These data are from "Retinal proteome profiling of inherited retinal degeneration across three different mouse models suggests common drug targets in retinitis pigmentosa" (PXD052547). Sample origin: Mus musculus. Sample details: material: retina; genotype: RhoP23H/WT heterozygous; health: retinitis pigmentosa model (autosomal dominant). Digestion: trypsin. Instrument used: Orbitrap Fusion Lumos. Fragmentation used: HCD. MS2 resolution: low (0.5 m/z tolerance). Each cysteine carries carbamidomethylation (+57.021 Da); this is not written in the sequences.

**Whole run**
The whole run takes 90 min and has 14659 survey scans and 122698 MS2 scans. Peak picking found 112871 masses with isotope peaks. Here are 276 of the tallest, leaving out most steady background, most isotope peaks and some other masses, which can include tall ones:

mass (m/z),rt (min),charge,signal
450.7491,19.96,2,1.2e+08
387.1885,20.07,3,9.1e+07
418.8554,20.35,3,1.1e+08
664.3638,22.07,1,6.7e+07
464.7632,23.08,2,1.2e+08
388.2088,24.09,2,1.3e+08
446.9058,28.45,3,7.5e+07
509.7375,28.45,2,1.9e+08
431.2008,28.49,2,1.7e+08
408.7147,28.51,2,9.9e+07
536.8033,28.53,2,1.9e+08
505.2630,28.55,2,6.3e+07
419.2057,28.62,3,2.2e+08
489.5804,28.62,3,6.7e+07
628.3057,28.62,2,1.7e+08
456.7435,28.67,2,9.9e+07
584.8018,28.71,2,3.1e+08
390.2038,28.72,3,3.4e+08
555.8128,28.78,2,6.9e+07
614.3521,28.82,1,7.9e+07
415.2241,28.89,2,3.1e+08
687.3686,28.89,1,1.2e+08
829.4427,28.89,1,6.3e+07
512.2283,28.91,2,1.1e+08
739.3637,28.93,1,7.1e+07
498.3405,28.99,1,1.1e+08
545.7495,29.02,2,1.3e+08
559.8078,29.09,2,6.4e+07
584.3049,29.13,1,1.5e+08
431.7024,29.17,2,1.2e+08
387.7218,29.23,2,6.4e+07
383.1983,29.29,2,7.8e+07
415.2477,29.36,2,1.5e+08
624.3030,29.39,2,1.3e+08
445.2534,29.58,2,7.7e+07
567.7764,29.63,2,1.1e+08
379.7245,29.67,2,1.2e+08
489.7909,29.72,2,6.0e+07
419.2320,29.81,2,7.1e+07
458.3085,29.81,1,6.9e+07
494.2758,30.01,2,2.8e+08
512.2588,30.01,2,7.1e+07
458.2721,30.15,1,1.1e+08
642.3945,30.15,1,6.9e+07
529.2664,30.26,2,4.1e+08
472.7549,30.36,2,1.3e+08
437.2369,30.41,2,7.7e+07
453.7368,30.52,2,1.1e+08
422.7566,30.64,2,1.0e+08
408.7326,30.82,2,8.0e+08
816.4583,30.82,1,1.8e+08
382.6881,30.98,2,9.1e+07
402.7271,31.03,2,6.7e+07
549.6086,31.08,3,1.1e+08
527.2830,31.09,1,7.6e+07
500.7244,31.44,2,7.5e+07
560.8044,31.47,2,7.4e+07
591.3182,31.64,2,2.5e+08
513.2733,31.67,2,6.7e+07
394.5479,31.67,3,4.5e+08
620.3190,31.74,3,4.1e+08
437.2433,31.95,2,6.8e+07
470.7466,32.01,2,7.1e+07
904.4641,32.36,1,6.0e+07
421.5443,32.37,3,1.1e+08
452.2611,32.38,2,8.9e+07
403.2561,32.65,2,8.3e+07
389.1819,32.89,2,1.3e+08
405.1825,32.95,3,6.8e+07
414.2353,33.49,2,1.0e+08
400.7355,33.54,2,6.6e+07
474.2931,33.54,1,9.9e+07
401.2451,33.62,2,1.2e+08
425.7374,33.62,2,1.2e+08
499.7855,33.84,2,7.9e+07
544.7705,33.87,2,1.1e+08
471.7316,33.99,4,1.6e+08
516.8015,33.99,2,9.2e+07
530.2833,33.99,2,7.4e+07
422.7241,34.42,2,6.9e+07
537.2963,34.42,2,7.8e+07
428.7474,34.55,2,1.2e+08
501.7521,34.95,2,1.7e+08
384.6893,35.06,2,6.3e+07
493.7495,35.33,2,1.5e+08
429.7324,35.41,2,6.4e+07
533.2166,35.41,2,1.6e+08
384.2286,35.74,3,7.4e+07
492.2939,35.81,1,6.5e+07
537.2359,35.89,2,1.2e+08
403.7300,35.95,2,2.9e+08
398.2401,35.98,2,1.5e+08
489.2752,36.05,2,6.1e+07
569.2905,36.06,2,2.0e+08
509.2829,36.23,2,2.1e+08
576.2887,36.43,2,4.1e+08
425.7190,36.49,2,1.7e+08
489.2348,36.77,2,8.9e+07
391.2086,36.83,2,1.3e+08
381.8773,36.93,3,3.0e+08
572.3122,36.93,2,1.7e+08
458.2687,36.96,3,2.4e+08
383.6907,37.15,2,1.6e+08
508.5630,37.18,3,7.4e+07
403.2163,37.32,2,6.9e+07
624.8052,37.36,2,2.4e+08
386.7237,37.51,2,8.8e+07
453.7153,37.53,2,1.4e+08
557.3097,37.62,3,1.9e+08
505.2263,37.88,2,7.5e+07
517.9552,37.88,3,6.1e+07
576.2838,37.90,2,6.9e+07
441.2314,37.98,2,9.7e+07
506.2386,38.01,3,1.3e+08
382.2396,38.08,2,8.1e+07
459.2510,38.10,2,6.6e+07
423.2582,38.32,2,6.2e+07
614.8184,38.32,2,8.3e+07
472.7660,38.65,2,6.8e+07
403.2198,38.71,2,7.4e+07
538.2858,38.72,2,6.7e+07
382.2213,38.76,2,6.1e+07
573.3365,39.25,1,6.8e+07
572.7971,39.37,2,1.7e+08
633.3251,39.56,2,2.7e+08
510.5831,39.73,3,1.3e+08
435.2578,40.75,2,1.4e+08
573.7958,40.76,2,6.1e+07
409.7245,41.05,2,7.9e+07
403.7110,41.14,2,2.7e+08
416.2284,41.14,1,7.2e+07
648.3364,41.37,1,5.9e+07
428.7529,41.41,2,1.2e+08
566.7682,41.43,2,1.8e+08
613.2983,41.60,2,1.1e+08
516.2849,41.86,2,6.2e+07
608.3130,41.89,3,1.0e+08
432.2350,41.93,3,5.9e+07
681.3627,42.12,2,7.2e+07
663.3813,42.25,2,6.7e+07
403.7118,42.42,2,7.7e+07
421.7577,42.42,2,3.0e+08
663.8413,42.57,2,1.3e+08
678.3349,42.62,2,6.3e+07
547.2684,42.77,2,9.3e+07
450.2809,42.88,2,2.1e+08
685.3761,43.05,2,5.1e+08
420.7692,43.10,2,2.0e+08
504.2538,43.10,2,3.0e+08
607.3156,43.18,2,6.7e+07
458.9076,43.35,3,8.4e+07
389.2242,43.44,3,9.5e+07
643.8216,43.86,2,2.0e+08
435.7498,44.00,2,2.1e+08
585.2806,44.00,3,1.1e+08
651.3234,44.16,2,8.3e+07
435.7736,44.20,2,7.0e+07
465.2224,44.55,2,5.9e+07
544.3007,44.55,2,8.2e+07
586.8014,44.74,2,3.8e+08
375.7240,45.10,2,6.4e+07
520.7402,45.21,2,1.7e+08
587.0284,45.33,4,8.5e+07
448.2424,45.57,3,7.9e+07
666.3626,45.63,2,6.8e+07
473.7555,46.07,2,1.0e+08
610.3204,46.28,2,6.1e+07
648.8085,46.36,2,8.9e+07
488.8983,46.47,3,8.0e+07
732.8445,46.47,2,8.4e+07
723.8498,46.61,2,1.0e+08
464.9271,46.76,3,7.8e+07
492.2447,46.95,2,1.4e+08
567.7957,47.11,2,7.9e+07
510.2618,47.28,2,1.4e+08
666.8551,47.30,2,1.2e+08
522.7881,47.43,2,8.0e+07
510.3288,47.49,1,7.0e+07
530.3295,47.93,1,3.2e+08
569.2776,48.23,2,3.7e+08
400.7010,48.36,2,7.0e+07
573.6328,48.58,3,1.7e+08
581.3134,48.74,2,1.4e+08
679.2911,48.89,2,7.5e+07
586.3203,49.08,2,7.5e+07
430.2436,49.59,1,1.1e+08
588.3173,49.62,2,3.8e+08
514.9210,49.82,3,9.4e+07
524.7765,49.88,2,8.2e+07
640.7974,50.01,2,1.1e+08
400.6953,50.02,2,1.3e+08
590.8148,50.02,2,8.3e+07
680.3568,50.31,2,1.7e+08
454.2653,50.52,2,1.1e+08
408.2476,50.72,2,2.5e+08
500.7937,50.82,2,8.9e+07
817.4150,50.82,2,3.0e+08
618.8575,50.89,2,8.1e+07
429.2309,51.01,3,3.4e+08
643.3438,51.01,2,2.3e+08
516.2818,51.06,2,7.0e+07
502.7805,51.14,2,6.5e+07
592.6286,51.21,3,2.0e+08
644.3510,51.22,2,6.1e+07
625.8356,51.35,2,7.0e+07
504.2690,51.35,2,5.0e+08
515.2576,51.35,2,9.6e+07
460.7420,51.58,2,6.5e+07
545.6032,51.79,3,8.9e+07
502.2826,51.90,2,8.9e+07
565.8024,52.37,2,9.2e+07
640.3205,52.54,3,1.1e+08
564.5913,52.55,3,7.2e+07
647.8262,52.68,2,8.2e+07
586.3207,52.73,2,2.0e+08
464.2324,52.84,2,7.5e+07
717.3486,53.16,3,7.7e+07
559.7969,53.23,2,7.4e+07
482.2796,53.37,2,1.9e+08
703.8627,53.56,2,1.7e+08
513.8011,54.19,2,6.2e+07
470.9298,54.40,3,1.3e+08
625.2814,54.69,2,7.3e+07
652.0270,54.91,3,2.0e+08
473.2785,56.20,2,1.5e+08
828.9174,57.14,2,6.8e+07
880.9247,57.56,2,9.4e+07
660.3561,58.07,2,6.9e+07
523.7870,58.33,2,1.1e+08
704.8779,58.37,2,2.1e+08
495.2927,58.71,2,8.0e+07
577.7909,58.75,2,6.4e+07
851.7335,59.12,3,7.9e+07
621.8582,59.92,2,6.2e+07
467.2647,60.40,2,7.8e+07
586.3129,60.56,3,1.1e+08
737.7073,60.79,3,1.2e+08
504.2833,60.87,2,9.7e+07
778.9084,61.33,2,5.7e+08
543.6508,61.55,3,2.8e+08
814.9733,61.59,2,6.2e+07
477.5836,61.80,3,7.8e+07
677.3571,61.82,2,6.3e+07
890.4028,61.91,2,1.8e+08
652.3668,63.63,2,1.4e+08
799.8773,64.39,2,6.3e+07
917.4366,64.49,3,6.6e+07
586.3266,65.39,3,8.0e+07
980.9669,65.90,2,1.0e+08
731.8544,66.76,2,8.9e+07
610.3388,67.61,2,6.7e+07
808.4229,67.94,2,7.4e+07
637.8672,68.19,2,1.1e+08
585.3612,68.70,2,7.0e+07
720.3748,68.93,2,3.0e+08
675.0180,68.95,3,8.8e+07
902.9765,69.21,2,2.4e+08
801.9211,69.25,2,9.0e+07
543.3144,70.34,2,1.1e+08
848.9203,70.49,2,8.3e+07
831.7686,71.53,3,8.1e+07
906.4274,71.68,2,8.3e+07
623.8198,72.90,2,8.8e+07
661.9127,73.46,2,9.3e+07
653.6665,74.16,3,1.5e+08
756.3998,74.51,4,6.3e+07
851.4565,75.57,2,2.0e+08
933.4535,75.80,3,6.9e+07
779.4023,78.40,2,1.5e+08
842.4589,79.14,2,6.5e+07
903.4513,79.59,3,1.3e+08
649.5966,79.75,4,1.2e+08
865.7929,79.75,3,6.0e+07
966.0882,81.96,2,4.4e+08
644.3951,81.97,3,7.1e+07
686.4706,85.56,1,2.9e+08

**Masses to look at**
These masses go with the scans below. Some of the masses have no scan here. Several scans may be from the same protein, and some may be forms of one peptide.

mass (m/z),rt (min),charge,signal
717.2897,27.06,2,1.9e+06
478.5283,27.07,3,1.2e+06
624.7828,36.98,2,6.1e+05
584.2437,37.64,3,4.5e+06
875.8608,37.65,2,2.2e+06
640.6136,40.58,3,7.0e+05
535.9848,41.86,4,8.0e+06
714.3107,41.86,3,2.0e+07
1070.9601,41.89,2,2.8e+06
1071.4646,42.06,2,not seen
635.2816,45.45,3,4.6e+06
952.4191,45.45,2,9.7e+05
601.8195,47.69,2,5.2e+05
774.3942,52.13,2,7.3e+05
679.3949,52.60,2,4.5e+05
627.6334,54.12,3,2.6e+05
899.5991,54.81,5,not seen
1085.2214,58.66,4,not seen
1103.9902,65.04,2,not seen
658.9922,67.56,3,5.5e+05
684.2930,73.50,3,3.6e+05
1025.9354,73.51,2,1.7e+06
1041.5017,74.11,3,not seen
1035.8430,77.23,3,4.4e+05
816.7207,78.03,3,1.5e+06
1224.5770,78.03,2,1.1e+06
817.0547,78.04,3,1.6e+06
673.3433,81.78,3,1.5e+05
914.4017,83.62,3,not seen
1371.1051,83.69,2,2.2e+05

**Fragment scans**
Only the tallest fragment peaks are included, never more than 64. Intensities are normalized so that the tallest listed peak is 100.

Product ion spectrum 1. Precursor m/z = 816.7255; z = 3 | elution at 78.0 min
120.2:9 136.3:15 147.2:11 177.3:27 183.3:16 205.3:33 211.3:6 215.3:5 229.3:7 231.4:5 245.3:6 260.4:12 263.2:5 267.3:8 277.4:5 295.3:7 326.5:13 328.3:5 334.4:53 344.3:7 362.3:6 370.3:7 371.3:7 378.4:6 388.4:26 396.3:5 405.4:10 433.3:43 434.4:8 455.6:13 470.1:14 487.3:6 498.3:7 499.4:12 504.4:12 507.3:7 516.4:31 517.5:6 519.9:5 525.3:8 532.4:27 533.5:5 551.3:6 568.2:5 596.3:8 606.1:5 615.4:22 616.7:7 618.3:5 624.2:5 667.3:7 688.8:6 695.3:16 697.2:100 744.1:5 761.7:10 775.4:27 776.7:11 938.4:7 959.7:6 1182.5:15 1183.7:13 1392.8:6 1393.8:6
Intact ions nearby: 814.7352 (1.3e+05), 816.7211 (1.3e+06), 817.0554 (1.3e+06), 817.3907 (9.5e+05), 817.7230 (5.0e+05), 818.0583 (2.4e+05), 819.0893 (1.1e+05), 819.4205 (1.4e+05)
Putative peptide: GFEVVYMTEPIDEYCVQQLK (99%)
Source protein: Heat shock protein HSP 90-beta (Hsp90ab1, P11499)
Peak labels: 147.2 (y1) | 260.4 (y2) | 388.4 (y3) | 516.4 (y4) | 615.4 (y5) | 775.4 (y6) | 470.1 (y7++) | 1182.5 (y9) | 1392.8 (y11) | 697.2 (y11++) | 761.7 (y12++) | 205.3 (b2) | 334.4 (b3) | 433.3 (b4) | 532.4 (b5) | 695.3 (b6) | 370.3 (y3-H2O) | 371.3 (y3-NH3) | 498.3 (y4-H2O) | 499.4 (y4-NH3) | 177.3 (a2) | 405.4 (a4) | 504.4 (a5) | 120.2 (F immonium) | 136.3 (Y immonium) | 434.4 (b4 iso1) | 517.5 (y4 iso1) | 533.5 (b5 iso1) | 1183.7 (y9 iso1) | 1393.8 (y11 iso1)

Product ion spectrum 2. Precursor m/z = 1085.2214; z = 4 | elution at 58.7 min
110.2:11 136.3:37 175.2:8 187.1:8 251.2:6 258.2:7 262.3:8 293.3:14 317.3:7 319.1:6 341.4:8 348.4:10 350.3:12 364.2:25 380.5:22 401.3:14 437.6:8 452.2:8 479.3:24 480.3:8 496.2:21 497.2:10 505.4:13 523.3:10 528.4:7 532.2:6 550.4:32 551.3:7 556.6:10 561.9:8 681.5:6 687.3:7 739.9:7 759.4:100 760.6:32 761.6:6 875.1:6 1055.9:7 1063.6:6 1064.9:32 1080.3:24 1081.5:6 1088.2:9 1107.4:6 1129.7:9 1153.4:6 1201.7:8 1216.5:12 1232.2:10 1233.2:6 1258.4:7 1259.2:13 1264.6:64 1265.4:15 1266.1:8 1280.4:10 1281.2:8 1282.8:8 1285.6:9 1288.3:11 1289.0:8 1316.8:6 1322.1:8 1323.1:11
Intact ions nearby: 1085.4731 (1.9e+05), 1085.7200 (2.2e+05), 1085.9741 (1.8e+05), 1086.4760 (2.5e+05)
Putative peptide: ADYEAPPQEAGVQCSCQHHAVWEEAQETLAADPTCPER (90%)
Source protein: LBH domain containing 1 (Lbhd1, A0A087WPA0)
Peak labels: 175.2 (y1) | 401.3 (y3) | 759.4 (y6) | 380.5 (y6++) | 1129.7 (y10) | 1288.3 (y22++) | 187.1 (b2) | 350.3 (b3) | 479.3 (b4) | 550.4 (b5) | 532.2 (b5-H2O) | 110.2 (H immonium) | 136.3 (Y immonium) | 480.3 (b4 iso1) | 551.3 (b5 iso1)

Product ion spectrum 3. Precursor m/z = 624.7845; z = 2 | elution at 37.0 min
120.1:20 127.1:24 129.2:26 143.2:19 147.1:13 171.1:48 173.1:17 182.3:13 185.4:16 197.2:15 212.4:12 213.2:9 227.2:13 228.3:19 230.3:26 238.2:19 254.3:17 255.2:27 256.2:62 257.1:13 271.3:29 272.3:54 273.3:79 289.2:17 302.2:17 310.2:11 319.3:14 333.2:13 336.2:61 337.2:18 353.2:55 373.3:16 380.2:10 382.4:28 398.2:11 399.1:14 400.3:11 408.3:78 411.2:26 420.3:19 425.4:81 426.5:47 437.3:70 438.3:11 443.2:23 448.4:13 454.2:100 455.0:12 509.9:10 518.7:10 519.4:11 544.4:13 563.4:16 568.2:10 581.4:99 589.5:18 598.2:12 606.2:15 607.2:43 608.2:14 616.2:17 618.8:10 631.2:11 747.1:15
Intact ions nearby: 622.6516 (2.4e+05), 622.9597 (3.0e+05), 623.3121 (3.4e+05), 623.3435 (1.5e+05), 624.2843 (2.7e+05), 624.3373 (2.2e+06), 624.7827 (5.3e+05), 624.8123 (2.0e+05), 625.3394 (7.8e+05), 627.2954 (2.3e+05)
Putative peptide: DGEAEEVVTN(deam)GK (85%)
Source protein: Protein-arginine deiminase type-2 (Padi2, Q08642)
Peak labels: 147.1 (y1) | 319.3 (y3) | 420.3 (y4) | 519.4 (y5) | 173.1 (b2) | 302.2 (b3) | 373.3 (b4) | 631.2 (b6)

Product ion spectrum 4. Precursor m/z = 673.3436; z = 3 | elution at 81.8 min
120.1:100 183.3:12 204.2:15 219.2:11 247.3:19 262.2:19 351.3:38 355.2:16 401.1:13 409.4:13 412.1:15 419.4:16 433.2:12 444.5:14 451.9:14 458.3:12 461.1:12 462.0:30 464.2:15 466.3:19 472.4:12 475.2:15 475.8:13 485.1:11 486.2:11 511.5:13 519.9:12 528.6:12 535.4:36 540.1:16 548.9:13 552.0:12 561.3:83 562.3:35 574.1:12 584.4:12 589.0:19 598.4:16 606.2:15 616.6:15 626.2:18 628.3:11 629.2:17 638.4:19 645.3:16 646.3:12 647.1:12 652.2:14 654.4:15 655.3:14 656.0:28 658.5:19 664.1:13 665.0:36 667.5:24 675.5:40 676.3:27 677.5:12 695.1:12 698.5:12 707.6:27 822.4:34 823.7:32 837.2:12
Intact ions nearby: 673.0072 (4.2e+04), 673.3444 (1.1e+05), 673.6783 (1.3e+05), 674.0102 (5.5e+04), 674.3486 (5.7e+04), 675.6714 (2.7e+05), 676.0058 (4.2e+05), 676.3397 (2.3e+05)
Putative peptide: DKETGMSSLFVFNPIFGK isolated at M+1 (60%)
Source protein: ER membrane protein complex subunit 1 (Emc1, Q8C7X2), if the peptide is right
Peak labels: 204.2 (y2) | 351.3 (y3) | 464.2 (y4) | 561.3 (y5) | 675.5 (y6) | 822.4 (y7) | 475.2 (b9++) | 548.9 (b10++) | 598.4 (b11++) | 355.2 (b3-H2O) | 645.3 (b6-NH3) | 120.1 (F immonium) | 562.3 (y5 iso1)

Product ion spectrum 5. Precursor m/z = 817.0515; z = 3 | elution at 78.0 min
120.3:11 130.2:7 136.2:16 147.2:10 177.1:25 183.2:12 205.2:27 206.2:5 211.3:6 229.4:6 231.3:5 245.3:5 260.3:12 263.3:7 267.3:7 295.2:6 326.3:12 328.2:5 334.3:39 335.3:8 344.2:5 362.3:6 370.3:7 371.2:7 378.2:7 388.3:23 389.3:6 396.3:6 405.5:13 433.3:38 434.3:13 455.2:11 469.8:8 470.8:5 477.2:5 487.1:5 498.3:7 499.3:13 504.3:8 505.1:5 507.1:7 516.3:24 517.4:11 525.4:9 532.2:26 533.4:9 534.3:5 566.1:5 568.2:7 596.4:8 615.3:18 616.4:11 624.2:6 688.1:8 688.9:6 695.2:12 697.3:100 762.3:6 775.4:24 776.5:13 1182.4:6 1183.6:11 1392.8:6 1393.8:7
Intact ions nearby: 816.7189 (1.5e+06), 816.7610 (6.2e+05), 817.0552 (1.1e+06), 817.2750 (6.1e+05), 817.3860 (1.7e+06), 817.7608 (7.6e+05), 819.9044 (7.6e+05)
Putative peptide: GFEVVYMTEPIDEYCVQQLK isolated at M+1 (75%)
Source protein: Heat shock protein HSP 90-beta (Hsp90ab1, P11499), if the peptide is right
Peak labels: 147.2 (y1) | 260.3 (y2) | 388.3 (y3) | 516.3 (y4) | 615.3 (y5) | 775.4 (y6) | 469.8 (y7++) | 1392.8 (y11) | 697.3 (y11++) | 205.2 (b2) | 334.3 (b3) | 433.3 (b4) | 532.2 (b5) | 695.2 (b6) | 130.2 (y1-NH3) | 370.3 (y3-H2O) | 371.2 (y3-NH3) | 498.3 (y4-H2O) | 499.3 (y4-NH3) | 177.1 (a2) | 504.3 (a5) | 120.3 (F immonium) | 136.2 (Y immonium) | 389.3 (y3 iso1) | 434.3 (b4 iso1) | 517.4 (y4 iso1) | 533.4 (b5 iso1) | 776.5 (y6 iso1)

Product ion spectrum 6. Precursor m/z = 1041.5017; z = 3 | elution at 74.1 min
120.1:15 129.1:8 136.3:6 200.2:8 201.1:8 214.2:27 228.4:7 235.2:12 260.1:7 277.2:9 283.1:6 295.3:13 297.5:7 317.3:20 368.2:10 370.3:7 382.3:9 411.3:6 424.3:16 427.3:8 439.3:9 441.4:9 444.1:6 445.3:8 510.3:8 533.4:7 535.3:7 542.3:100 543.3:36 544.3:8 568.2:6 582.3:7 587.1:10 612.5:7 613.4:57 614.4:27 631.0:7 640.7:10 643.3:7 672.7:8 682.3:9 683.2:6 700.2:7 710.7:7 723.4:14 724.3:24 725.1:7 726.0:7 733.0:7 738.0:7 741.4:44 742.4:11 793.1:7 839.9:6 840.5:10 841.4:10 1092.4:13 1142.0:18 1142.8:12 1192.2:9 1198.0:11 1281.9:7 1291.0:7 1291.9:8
Putative peptide: no confident match

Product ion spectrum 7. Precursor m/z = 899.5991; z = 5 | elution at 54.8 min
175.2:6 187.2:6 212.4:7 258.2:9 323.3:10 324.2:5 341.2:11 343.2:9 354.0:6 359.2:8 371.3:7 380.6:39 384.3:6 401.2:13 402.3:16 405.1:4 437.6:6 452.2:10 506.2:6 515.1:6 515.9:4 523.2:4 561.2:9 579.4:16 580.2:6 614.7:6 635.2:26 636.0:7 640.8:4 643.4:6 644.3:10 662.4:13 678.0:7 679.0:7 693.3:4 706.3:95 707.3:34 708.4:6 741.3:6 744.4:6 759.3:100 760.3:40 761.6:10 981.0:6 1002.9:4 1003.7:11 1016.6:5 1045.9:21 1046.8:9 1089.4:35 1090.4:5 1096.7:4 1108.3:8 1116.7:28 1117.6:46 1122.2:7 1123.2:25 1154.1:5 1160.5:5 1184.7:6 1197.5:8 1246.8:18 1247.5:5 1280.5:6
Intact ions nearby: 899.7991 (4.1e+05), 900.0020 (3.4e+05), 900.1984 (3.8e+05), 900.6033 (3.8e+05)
Against scan 2, the neutral mass is about 156.10 Da heavier. Shared peaks include scan 2's y1, y3, y6 and y6++. Shifted by that mass: that scan's b2 to 343.2 (b3 here), b3 to 506.2 (b4 here), b4 to 635.2 (b5 here), b5 to 706.3 (b6 here).
Putative peptide: RADYEAPPQEAGVQCSCQHHAVWEEAQETLAADPTCPER (98%)
Source protein: LBH domain containing 1 (Lbhd1, A0A087WPA0)
Peak labels: 175.2 (y1) | 401.2 (y3) | 561.2 (y4) | 662.4 (y5) | 759.3 (y6) | 380.6 (y6++) | 744.4 (y13++) | 343.2 (b3) | 506.2 (b4) | 635.2 (b5) | 706.3 (b6) | 402.3 (b7++) | 579.4 (b10++) | 614.7 (b11++) | 643.4 (b12++) | 1246.8 (b22++) | 1045.9 (b27+++) | 644.3 (y5-H2O) | 741.3 (y6-H2O) | 636.0 (b5 iso1) | 707.3 (b6 iso1) | 760.3 (y6 iso1)

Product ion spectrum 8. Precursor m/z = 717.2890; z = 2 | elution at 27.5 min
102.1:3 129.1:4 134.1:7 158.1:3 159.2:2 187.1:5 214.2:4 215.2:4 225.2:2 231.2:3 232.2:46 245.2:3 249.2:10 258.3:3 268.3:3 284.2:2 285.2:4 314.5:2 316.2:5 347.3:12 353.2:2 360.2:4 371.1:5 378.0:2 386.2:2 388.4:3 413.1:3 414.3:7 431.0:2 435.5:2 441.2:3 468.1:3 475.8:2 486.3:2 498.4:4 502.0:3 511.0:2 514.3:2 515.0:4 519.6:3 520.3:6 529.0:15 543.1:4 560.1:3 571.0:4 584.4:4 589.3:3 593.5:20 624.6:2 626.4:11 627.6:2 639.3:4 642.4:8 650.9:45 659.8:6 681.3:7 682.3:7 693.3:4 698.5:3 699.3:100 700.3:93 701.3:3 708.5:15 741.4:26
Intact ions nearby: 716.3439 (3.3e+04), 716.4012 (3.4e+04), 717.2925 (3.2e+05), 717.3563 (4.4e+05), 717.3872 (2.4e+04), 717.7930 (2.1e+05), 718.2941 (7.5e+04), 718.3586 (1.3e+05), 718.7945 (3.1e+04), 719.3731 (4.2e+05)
Putative peptide: KREPDDEGEEDD (99%)
Source protein: Acidic leucine-rich nuclear phosphoprotein 32 family member A (Anp32a, O35381)
Peak labels: 134.1 (y1) | 249.2 (y2) | 693.3 (y6) | 285.2 (b2) | 414.3 (b3) | 626.4 (b5) | 741.4 (b6) | 529.0 (b9++) | 593.5 (b10++) | 650.9 (b11++) | 708.5 (parent-H2O++)

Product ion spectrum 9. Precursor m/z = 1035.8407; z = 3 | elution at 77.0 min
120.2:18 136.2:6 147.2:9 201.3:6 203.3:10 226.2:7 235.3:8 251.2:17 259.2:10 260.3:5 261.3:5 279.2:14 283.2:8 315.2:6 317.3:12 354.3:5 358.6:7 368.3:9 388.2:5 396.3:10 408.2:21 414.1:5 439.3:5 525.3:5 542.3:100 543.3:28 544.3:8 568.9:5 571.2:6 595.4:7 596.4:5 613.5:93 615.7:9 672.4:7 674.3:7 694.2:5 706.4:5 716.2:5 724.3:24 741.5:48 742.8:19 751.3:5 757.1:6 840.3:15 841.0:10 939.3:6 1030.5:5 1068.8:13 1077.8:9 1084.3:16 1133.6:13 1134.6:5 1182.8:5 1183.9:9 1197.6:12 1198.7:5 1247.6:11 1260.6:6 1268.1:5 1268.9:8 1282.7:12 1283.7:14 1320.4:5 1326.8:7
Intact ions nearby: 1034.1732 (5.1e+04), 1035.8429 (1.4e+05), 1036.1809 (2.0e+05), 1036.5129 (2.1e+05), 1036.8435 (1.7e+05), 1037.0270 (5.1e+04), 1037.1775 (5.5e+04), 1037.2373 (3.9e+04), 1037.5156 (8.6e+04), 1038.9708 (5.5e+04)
Putative peptide: FMEYPHFPPLSTFGGAEEEVVQAPQGIK (99%)
Source protein: LBH domain containing 1 (Lbhd1, A0A087WPA0)
Peak labels: 147.2 (y1) | 317.3 (y3) | 542.3 (y5) | 613.5 (y6) | 741.5 (y7) | 1068.8 (y10) | 1197.6 (y11) | 1326.8 (y12) | 1077.8 (y21++) | 1268.1 (y24++) | 279.2 (b2) | 408.2 (b3) | 571.2 (b4) | 1084.3 (b19++) | 1133.6 (b20++) | 1282.7 (b23++) | 595.4 (y6-H2O) | 251.2 (a2) | 120.2 (F immonium) | 136.2 (Y immonium) | 543.3 (y5 iso1) | 1198.7 (y11 iso1)

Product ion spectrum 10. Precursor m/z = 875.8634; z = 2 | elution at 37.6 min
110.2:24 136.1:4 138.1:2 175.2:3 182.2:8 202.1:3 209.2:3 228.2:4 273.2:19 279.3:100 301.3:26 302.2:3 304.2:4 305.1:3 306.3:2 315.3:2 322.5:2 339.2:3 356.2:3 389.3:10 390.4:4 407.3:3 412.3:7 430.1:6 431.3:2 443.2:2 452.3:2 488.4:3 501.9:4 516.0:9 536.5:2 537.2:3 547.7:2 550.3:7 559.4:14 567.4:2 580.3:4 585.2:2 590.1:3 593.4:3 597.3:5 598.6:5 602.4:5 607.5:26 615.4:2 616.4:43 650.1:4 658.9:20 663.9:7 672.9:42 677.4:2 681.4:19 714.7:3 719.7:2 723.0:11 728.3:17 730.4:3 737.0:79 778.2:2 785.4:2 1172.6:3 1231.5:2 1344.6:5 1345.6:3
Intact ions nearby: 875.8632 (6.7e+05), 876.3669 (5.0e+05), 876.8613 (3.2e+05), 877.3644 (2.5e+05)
Putative peptide: HYECSTDHSNLQPY (99%)
Source protein: Gamma-crystallin F (Crygf, Q9CXV3) (or a close relative)
Peak labels: 182.2 (y1) | 279.3 (y2) | 407.3 (y3) | 301.3 (b2) | 590.1 (b4) | 677.4 (b5) | 516.0 (b8++) | 559.4 (b9++) | 1231.5 (b10) | 1344.6 (b11) | 672.9 (b11++) | 737.0 (b12++) | 389.3 (y3-H2O) | 412.3 (b3-H2O) | 607.5 (b10-H2O++) | 273.2 (a2) | 616.4 (y5-H2O or b10++) | 136.1 (Y immonium) | 1345.6 (b11 iso1)

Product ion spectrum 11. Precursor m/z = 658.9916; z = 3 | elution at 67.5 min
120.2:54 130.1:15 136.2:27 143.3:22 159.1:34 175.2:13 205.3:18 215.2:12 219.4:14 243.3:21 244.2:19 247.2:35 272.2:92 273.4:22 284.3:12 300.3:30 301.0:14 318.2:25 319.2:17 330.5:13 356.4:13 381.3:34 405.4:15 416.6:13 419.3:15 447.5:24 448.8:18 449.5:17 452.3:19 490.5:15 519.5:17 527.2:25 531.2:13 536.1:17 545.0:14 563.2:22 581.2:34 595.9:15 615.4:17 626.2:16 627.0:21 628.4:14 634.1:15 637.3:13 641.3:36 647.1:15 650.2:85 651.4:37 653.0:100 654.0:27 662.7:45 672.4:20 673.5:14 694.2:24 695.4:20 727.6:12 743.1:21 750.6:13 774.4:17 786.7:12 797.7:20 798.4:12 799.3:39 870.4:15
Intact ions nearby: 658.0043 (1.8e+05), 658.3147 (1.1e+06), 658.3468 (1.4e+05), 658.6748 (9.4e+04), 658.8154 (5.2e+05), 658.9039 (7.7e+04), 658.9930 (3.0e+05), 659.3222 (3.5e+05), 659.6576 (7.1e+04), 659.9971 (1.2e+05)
Putative peptide: WIQDEIEFGYIEAPHK (99%)
Source protein: Protein-arginine deiminase type-2 (Padi2, Q08642)
Peak labels: 284.3 (y2) | 381.3 (y3) | 452.3 (y4) | 581.2 (y5) | 595.9 (y10++) | 774.4 (y13++) | 300.3 (b2) | 672.4 (b5) | 641.3 (b10++) | 130.1 (y1-NH3) | 272.2 (a2) | 531.2 (y9++ or b8++) | 120.2 (F immonium) | 136.2 (Y immonium) | 159.1 (W immonium)

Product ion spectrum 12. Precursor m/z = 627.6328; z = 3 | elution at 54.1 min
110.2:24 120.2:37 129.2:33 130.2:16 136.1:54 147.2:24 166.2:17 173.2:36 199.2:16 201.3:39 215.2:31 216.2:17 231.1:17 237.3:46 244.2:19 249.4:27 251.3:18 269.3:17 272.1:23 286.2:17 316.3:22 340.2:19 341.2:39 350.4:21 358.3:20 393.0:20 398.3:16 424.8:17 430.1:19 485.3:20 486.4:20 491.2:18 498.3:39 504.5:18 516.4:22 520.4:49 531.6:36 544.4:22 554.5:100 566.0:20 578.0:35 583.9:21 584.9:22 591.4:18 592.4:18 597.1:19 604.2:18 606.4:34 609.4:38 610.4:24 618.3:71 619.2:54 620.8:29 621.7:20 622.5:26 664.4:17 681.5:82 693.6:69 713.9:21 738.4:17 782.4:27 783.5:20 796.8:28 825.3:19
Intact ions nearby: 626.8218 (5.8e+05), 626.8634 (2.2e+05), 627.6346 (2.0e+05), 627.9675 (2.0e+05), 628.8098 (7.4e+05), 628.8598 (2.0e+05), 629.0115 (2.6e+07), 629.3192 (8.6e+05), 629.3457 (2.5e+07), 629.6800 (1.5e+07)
Putative peptide: (ac)-MGNAAGSAEQPAGPTASPPK (90%)
Source protein: Formin-like protein 1 (Fmnl1, Q9JL26)
Peak labels: 147.2 (y1) | 244.2 (y2) | 341.2 (y3) | 825.3 (y9) | 231.1 (b2) | 544.4 (b6) | 129.2 (y1-H2O) | 583.9 (b13-H2O++)

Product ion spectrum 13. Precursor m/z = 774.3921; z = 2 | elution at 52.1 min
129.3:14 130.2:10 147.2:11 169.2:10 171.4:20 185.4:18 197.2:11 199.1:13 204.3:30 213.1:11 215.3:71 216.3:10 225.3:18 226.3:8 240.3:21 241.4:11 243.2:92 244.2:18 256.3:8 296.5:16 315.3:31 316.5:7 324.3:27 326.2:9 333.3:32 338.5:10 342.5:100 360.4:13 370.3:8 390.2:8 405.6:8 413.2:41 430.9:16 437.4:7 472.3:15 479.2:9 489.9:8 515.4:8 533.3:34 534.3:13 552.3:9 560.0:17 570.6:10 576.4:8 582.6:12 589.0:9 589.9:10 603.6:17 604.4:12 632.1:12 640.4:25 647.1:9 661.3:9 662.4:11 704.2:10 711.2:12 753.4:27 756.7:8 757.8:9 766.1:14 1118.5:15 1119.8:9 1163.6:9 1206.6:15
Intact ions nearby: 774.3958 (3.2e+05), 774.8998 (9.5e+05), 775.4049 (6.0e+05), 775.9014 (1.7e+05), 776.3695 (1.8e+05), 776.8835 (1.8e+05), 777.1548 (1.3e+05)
Putative peptide: ELVLDNCK(carb)SIEGK (90%)
Source protein: Acidic leucine-rich nuclear phosphoprotein 32 family member A (Anp32a, O35381)
Peak labels: 147.2 (y1) | 204.3 (y2) | 333.3 (y3) | 533.3 (y5) | 489.9 (y8++) | 1206.6 (y10) | 243.2 (b2) | 342.5 (b3) | 570.6 (b5) | 129.3 (y1-H2O) | 315.3 (y3-H2O) | 515.4 (y5-H2O) | 225.3 (b2-H2O) | 324.3 (b3-H2O) | 437.4 (b4-H2O) | 215.3 (a2) | 534.3 (y5 iso1)

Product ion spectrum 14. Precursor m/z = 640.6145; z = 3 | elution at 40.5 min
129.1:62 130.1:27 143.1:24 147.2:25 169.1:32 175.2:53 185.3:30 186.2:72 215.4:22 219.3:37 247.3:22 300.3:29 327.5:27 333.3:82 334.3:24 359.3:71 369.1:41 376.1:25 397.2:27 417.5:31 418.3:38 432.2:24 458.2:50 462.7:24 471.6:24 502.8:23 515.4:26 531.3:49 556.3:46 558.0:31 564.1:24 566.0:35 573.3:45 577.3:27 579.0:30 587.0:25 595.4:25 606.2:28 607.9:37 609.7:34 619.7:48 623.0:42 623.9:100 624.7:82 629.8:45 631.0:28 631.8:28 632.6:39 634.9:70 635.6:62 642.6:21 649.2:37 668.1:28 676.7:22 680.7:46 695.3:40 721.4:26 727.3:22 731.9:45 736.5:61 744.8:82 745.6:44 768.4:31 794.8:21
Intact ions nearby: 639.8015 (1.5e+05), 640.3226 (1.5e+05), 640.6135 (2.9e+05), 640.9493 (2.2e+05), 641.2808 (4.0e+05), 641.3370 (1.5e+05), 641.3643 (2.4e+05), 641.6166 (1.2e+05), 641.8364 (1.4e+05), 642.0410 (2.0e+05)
Putative peptide: GQM(ox)VEITDDCSHLQDR (99%)
Source protein: Gamma-crystallin F (Crygf, Q9CXV3) (or a close relative)
Peak labels: 175.2 (y1) | 418.3 (y3) | 531.3 (y4) | 573.3 (y9++) | 623.9 (y10++) | 680.7 (y11++) | 744.8 (y12++) | 794.8 (y13++) | 186.2 (b2) | 432.2 (b4) | 695.3 (b12++) | 634.9 (parent-H2O+++)

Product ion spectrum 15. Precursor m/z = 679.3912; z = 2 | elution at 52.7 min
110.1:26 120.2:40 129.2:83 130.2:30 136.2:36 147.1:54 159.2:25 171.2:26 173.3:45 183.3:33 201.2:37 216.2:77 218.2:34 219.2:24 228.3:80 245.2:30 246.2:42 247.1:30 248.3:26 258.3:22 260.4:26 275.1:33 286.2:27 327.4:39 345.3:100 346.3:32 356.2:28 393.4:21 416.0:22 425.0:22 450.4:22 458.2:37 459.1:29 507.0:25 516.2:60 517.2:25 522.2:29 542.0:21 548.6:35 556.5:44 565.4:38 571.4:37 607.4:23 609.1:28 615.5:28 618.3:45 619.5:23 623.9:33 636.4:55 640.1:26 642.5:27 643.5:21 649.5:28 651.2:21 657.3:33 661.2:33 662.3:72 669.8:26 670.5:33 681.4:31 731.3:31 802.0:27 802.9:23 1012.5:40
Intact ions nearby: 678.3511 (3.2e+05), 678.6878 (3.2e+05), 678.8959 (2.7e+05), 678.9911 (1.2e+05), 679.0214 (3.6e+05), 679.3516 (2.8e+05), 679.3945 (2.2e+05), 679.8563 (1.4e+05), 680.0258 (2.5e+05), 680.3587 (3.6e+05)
Putative peptide: AGVQSGTNALLVVK isolated at M+1 (50%); alternatively AGVQSGTN(deam)ALLVVK (35%)
Source protein: RNA polymerase II-associated factor 1 homolog (Paf1, Q8K2T8)
Peak labels, taking the likeliest candidate: 147.1 (y1) | 246.2 (y2) | 345.3 (y3) | 458.2 (y4) | 571.4 (y5) | 642.5 (y6) | 565.4 (y11++) | 356.2 (b4) | 1012.5 (b11) | 129.2 (b2 or y1-H2O) | 228.3 (b3 or y2-H2O) | 669.8 (parent-H2O++)

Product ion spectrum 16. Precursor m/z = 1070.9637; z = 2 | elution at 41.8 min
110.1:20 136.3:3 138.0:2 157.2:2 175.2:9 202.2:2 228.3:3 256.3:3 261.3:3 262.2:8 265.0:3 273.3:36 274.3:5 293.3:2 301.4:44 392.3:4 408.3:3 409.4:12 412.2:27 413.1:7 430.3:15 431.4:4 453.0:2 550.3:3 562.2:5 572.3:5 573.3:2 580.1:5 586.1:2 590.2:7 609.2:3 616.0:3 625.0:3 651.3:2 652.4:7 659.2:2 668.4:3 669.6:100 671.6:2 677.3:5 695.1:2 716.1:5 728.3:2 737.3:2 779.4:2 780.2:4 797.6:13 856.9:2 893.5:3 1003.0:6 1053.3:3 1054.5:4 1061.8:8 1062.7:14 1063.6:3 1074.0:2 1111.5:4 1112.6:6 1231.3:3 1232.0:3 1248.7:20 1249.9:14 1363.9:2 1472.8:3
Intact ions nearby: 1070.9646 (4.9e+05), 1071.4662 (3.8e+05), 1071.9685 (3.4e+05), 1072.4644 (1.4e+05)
Relative to scan 10, the neutral mass is about 390.20 Da heavier. The peaks in common include scan 10's b2, b4 and b5. Moved by the same mass: that scan's y2 to 669.6 (y5 here), y3 to 797.6 (y6 here).
Putative peptide: HYECSTDHSNLQPYFSR (99%)
Source protein: Gamma-crystallin F (Crygf, Q9CXV3) (or a close relative)
Peak labels: 175.2 (y1) | 262.2 (y2) | 409.4 (y3) | 669.6 (y5) | 797.6 (y6) | 1248.7 (y10) | 625.0 (y10++) | 301.4 (b2) | 430.3 (b3) | 590.2 (b4) | 677.3 (b5) | 1472.8 (b12) | 157.2 (y1-H2O) | 392.3 (y3-NH3) | 652.4 (y5-NH3) | 412.2 (b3-H2O) | 659.2 (b5-H2O) | 273.3 (a2) | 562.2 (a4) | 1061.8 (parent-H2O++) | 136.3 (Y immonium) | 413.1 (b3-H2O iso1) | 431.4 (b3 iso1) | 1249.9 (y10 iso1)

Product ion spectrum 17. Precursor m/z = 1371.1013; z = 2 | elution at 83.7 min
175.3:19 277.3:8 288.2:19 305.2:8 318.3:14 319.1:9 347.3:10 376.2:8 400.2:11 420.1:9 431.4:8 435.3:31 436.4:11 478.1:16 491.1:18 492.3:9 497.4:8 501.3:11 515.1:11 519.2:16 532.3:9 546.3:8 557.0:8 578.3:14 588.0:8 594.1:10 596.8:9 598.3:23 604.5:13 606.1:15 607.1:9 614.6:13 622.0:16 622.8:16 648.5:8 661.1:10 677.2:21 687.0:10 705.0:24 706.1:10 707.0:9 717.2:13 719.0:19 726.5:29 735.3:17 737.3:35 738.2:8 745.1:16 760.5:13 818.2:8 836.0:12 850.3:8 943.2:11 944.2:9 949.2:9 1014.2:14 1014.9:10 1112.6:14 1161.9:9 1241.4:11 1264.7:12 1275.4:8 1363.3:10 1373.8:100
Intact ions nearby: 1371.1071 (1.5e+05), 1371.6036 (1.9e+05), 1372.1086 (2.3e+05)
Putative peptide: VDSGCWMLYEQPNFAGCQYFLR (99%)
Source protein: Gamma-crystallin F (Crygf, Q9CXV3) (or a close relative)
Peak labels: 175.3 (y1) | 288.2 (y2) | 435.3 (y3) | 598.3 (y4) | 726.5 (y5) | 1275.4 (y10) | 687.0 (y11++) | 519.2 (b5) | 949.2 (b8) | 1112.6 (b9) | 1241.4 (b10) | 501.3 (b5-H2O) | 818.2 (b7-H2O) | 491.1 (a5) | 677.2 (a6) | 436.4 (y3 iso1)

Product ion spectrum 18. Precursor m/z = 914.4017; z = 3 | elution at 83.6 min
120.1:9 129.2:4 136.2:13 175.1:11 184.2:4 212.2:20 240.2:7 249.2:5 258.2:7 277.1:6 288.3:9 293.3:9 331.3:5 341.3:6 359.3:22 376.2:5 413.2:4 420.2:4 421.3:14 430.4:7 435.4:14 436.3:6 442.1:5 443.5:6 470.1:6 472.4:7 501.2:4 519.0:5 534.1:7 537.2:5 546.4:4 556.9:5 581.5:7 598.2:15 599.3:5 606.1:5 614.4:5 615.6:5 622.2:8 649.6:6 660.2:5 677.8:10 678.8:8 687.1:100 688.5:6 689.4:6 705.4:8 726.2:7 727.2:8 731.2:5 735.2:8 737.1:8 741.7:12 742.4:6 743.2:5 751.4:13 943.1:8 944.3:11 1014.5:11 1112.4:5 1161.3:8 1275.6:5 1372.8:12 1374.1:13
The same neutral mass as scan 17, at another charge and at about the same time. The peaks in common include scan 17's y1, y2, y3, y4, y10 and y11++.
Putative peptide: VDSGCWMLYEQPNFAGCQYFLR (99%)
Source protein: Gamma-crystallin F (Crygf, Q9CXV3) (or a close relative)
Peak labels: 175.1 (y1) | 288.3 (y2) | 435.4 (y3) | 598.2 (y4) | 472.4 (y7++) | 1014.5 (y8) | 1275.6 (y10) | 1372.8 (y11) | 687.1 (y11++) | 359.3 (b4) | 705.4 (b6) | 341.3 (b4-H2O) | 501.2 (b5-H2O) | 331.3 (a4) | 120.1 (F immonium) | 136.2 (Y immonium) | 436.3 (y3 iso1) | 599.3 (y4 iso1)

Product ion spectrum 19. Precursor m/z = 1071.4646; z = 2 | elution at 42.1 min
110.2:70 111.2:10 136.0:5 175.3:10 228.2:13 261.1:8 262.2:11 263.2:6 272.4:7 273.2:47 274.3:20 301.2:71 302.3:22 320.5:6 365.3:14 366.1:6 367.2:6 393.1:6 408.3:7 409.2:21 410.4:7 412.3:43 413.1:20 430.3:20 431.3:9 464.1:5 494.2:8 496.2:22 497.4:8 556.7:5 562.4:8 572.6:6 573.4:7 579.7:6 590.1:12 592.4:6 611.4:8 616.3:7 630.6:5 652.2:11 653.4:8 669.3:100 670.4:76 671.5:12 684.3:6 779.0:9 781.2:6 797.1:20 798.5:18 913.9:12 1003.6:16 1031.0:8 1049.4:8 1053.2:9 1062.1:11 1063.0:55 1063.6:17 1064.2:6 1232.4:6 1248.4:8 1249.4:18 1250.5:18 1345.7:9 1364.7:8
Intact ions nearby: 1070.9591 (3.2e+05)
Putative peptide: HYECSTDHSNLQPYFSR isolated at M+1 (35%); alternatively HYECSTDHSNLQ(deam)PYFSR (30%); alternatively HYECSTDHSN(deam)LQPYFSR (10%)
Source protein: Gamma-crystallin F (Crygf, Q9CXV3) (or a close relative), if the peptide is right
Peak labels, taking the likeliest candidate: 175.3 (y1) | 262.2 (y2) | 409.2 (y3) | 669.3 (y5) | 301.2 (b2) | 430.3 (b3) | 590.1 (b4) | 652.2 (y5-NH3) | 1345.7 (y11-H2O) | 412.3 (b3-H2O) | 273.2 (a2) | 1062.1 (parent-H2O++) | 136.0 (Y immonium) | 410.4 (y3 iso1)

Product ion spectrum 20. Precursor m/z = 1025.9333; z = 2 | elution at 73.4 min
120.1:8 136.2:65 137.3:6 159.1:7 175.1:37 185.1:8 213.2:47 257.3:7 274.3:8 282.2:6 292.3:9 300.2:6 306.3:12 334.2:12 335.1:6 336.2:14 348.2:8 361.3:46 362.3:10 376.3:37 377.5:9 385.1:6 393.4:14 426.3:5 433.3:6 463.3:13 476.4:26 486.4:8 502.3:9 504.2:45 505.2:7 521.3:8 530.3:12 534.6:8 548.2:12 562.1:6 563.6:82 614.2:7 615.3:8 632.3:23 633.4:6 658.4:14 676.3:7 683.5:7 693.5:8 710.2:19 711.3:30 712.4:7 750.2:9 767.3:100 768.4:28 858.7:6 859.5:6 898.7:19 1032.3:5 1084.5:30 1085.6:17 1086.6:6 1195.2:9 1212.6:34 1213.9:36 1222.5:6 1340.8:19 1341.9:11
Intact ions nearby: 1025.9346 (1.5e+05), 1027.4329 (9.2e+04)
Putative peptide: GDYPDYQQWMGFSDSVR (99%)
Source protein: Gamma-crystallin F (Crygf, Q9CXV3) (or a close relative)
Peak labels: 175.1 (y1) | 274.3 (y2) | 361.3 (y3) | 476.4 (y4) | 710.2 (y6) | 767.3 (y7) | 1084.5 (y9) | 1212.6 (y10) | 1340.8 (y11) | 858.7 (y14++) | 336.2 (b3) | 433.3 (b4) | 548.2 (b5) | 711.3 (b6) | 257.3 (y2-NH3) | 530.3 (b5-H2O) | 120.1 (F immonium) | 136.2 (Y immonium) | 159.1 (W immonium) | 362.3 (y3 iso1) | 712.4 (b6 iso1) | 768.4 (y7 iso1) | 1085.6 (y9 iso1) | 1341.9 (y11 iso1)

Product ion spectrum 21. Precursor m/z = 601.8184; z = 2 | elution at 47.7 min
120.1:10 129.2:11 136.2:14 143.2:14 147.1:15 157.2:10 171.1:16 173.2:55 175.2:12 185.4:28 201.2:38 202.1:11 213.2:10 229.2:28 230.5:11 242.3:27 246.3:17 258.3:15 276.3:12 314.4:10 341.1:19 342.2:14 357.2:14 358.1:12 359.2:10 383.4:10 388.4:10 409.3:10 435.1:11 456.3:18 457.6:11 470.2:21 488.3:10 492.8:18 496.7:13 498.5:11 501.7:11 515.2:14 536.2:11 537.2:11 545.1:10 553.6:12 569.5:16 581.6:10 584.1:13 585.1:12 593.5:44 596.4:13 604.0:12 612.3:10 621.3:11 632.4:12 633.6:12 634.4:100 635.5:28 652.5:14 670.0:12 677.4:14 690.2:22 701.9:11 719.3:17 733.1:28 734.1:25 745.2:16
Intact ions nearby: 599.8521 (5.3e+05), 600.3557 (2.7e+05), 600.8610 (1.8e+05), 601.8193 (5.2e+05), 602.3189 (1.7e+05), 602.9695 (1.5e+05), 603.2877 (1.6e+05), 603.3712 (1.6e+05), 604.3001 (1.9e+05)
Putative peptide: IDLQVPSSESK (85%)
Source protein: RNA polymerase-associated protein RTF1 homolog (Rtf1, A2AQ19)
Peak labels: 147.1 (y1) | 634.4 (y6) | 229.2 (b2) | 470.2 (b4) | 569.5 (b5) | 129.2 (y1-H2O) | 201.2 (a2) | 314.4 (a3) | 635.5 (y6 iso1)

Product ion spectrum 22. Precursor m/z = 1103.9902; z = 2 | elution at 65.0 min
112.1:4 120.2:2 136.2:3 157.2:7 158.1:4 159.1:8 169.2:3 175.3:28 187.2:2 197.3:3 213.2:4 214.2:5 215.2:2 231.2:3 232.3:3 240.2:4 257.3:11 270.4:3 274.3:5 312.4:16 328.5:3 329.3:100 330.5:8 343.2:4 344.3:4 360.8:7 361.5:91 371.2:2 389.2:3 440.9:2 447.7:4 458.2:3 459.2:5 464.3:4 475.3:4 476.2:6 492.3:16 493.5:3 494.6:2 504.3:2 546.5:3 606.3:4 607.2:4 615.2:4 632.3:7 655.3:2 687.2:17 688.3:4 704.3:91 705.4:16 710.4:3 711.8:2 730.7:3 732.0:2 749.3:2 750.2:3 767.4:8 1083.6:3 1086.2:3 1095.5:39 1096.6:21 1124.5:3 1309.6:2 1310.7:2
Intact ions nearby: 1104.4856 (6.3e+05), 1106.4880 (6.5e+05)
Relative to scan 20, the neutral mass is about 156.11 Da heavier. Shared peaks include scan 20's y1, y2, y3, y4, y6 and y7. Moved by the same mass: scan 20's b3 to 492.3 (b4 here), b5 to 704.3 (b6 here).
Putative peptide: RGDYPDYQQWMGFSDSVR (99%)
Source protein: Gamma-crystallin F (Crygf, Q9CXV3) (or a close relative)
Peak labels: 175.3 (y1) | 274.3 (y2) | 361.5 (y3) | 476.2 (y4) | 710.4 (y6) | 767.4 (y7) | 214.2 (b2) | 329.3 (b3) | 492.3 (b4) | 704.3 (b6) | 1309.6 (b10) | 157.2 (y1-H2O) | 257.3 (y2-NH3) | 344.3 (y3-NH3) | 459.2 (y4-NH3) | 546.5 (y5-NH3) | 197.3 (b2-NH3) | 312.4 (b3-NH3) | 475.3 (b4-NH3) | 687.2 (b6-NH3) | 464.3 (a4) | 1095.5 (parent-H2O++) | 120.2 (F immonium) | 136.2 (Y immonium) | 159.1 (W immonium) | 493.5 (b4 iso1) | 688.3 (b6-NH3 iso1) | 705.4 (b6 iso1) | 1310.7 (b10 iso1)

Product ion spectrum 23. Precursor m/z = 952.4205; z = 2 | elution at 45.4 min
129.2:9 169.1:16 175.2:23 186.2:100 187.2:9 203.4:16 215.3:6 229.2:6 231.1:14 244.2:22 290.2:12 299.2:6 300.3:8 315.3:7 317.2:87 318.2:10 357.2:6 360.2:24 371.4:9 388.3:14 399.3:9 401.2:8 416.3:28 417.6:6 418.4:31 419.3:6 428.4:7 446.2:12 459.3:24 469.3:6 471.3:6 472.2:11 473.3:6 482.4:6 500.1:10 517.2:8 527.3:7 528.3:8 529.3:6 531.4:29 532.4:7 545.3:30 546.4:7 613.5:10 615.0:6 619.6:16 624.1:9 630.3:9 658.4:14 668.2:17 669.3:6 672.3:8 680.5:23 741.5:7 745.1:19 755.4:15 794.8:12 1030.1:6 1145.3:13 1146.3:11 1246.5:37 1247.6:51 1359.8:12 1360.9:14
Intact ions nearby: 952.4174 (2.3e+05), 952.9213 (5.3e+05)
Against scan 14, this peptide measures about 16.00 Da lighter. Recurring here: that scan's b2, y1, y3, y4, y10++, y11++, y12++ and y13++. Shifted by that mass: scan 14's b4 to 416.3.
Putative peptide: GQMVEITDDCSHLQDR (99%)
Source protein: Gamma-crystallin F (Crygf, Q9CXV3) (or a close relative)
Peak labels: 175.2 (y1) | 290.2 (y2) | 418.4 (y3) | 531.4 (y4) | 668.2 (y5) | 755.4 (y6) | 1145.3 (y9) | 1246.5 (y10) | 624.1 (y10++) | 1359.8 (y11) | 680.5 (y11++) | 745.1 (y12++) | 794.8 (y13++) | 186.2 (b2) | 317.2 (b3) | 416.3 (b4) | 545.3 (b5) | 658.4 (b6) | 401.2 (y3-NH3) | 615.0 (y10-H2O++) | 169.1 (b2-NH3) | 299.2 (b3-H2O) | 300.3 (b3-NH3) | 399.3 (b4-NH3) | 527.3 (b5-H2O) | 528.3 (b5-NH3) | 741.5 (b7-H2O) | 388.3 (a4) | 517.2 (a5) | 630.3 (a6) | 419.3 (y3 iso1) | 532.4 (y4 iso1) | 546.4 (b5 iso1) | 669.3 (y5 iso1) | 1146.3 (y9 iso1)

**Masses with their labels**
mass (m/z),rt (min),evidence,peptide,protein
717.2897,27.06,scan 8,KREPDDEGEEDD,Anp32a
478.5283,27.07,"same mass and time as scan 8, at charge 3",KREPDDEGEEDD,Anp32a
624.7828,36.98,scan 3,DGEAEEVVTN(deam)GK,Padi2
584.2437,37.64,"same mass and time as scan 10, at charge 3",HYECSTDHSNLQPY,Crygf (or a close relative)
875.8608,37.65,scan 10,HYECSTDHSNLQPY,Crygf (or a close relative)
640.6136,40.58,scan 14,GQM(ox)VEITDDCSHLQDR,Crygf (or a close relative)
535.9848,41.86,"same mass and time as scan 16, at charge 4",HYECSTDHSNLQPYFSR,Crygf (or a close relative)
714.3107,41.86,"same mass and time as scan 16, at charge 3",HYECSTDHSNLQPYFSR,Crygf (or a close relative)
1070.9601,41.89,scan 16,HYECSTDHSNLQPYFSR,Crygf (or a close relative)
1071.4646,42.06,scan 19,HYECSTDHSNLQPYFSR isolated at M+1 (only a guess),"Crygf (or a close relative), if the peptide is right"
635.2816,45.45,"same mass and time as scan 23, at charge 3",GQMVEITDDCSHLQDR,Crygf (or a close relative)
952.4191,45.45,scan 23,GQMVEITDDCSHLQDR,Crygf (or a close relative)
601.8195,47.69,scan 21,IDLQVPSSESK,Rtf1
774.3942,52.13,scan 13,ELVLDNCK(carb)SIEGK,Anp32a
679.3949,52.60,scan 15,AGVQSGTNALLVVK isolated at M+1 (modification uncertain),Paf1
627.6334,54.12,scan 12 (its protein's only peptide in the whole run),(ac)-MGNAAGSAEQPAGPTASPPK,Fmnl1 (rests on one peptide)
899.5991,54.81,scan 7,RADYEAPPQEAGVQCSCQHHAVWEEAQETLAADPTCPER,Lbhd1
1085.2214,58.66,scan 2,ADYEAPPQEAGVQCSCQHHAVWEEAQETLAADPTCPER,Lbhd1
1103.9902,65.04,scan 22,RGDYPDYQQWMGFSDSVR,Crygf (or a close relative)
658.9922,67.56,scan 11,WIQDEIEFGYIEAPHK,Padi2
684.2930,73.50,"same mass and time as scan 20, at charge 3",GDYPDYQQWMGFSDSVR,Crygf (or a close relative)
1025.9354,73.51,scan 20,GDYPDYQQWMGFSDSVR,Crygf (or a close relative)
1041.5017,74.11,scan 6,unknown,-
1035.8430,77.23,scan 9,FMEYPHFPPLSTFGGAEEEVVQAPQGIK,Lbhd1
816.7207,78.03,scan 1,GFEVVYMTEPIDEYCVQQLK,Hsp90ab1
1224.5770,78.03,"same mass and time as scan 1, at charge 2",GFEVVYMTEPIDEYCVQQLK,Hsp90ab1
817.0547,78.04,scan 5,GFEVVYMTEPIDEYCVQQLK isolated at M+1 (uncertain),"Hsp90ab1, if the peptide is right"
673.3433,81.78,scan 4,DKETGMSSLFVFNPIFGK isolated at M+1 (uncertain),"Emc1, if the peptide is right"
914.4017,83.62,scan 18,VDSGCWMLYEQPNFAGCQYFLR,Crygf (or a close relative)
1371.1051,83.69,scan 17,VDSGCWMLYEQPNFAGCQYFLR,Crygf (or a close relative)

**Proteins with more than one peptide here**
- Scans 2, 7 and 9: 3 peptides of LBH domain containing 1 (Lbhd1, A0A087WPA0). These scans cover residues 162-189 and 206-244 of its 259 residues.
- Scans 3 and 11: 2 peptides of Protein-arginine deiminase type-2 (Padi2, Q08642). These scans cover residues 63-74 and 356-371 of its 673 residues.
- Scans 8 and 13: 2 peptides of Acidic leucine-rich nuclear phosphoprotein 32 family member A (Anp32a, O35381). These scans cover residues 21-33 and 236-247 of its 247 residues.
- Scans 10, 14, 16, 17, 18, 20, 22 and 23: 6 peptides of Gamma-crystallin F (Crygf, Q9CXV3). These scans cover residues 16-32, 38-77 and 100-115 of its 174 residues. Each could also come from a close relative. Scan 19 may belong here too.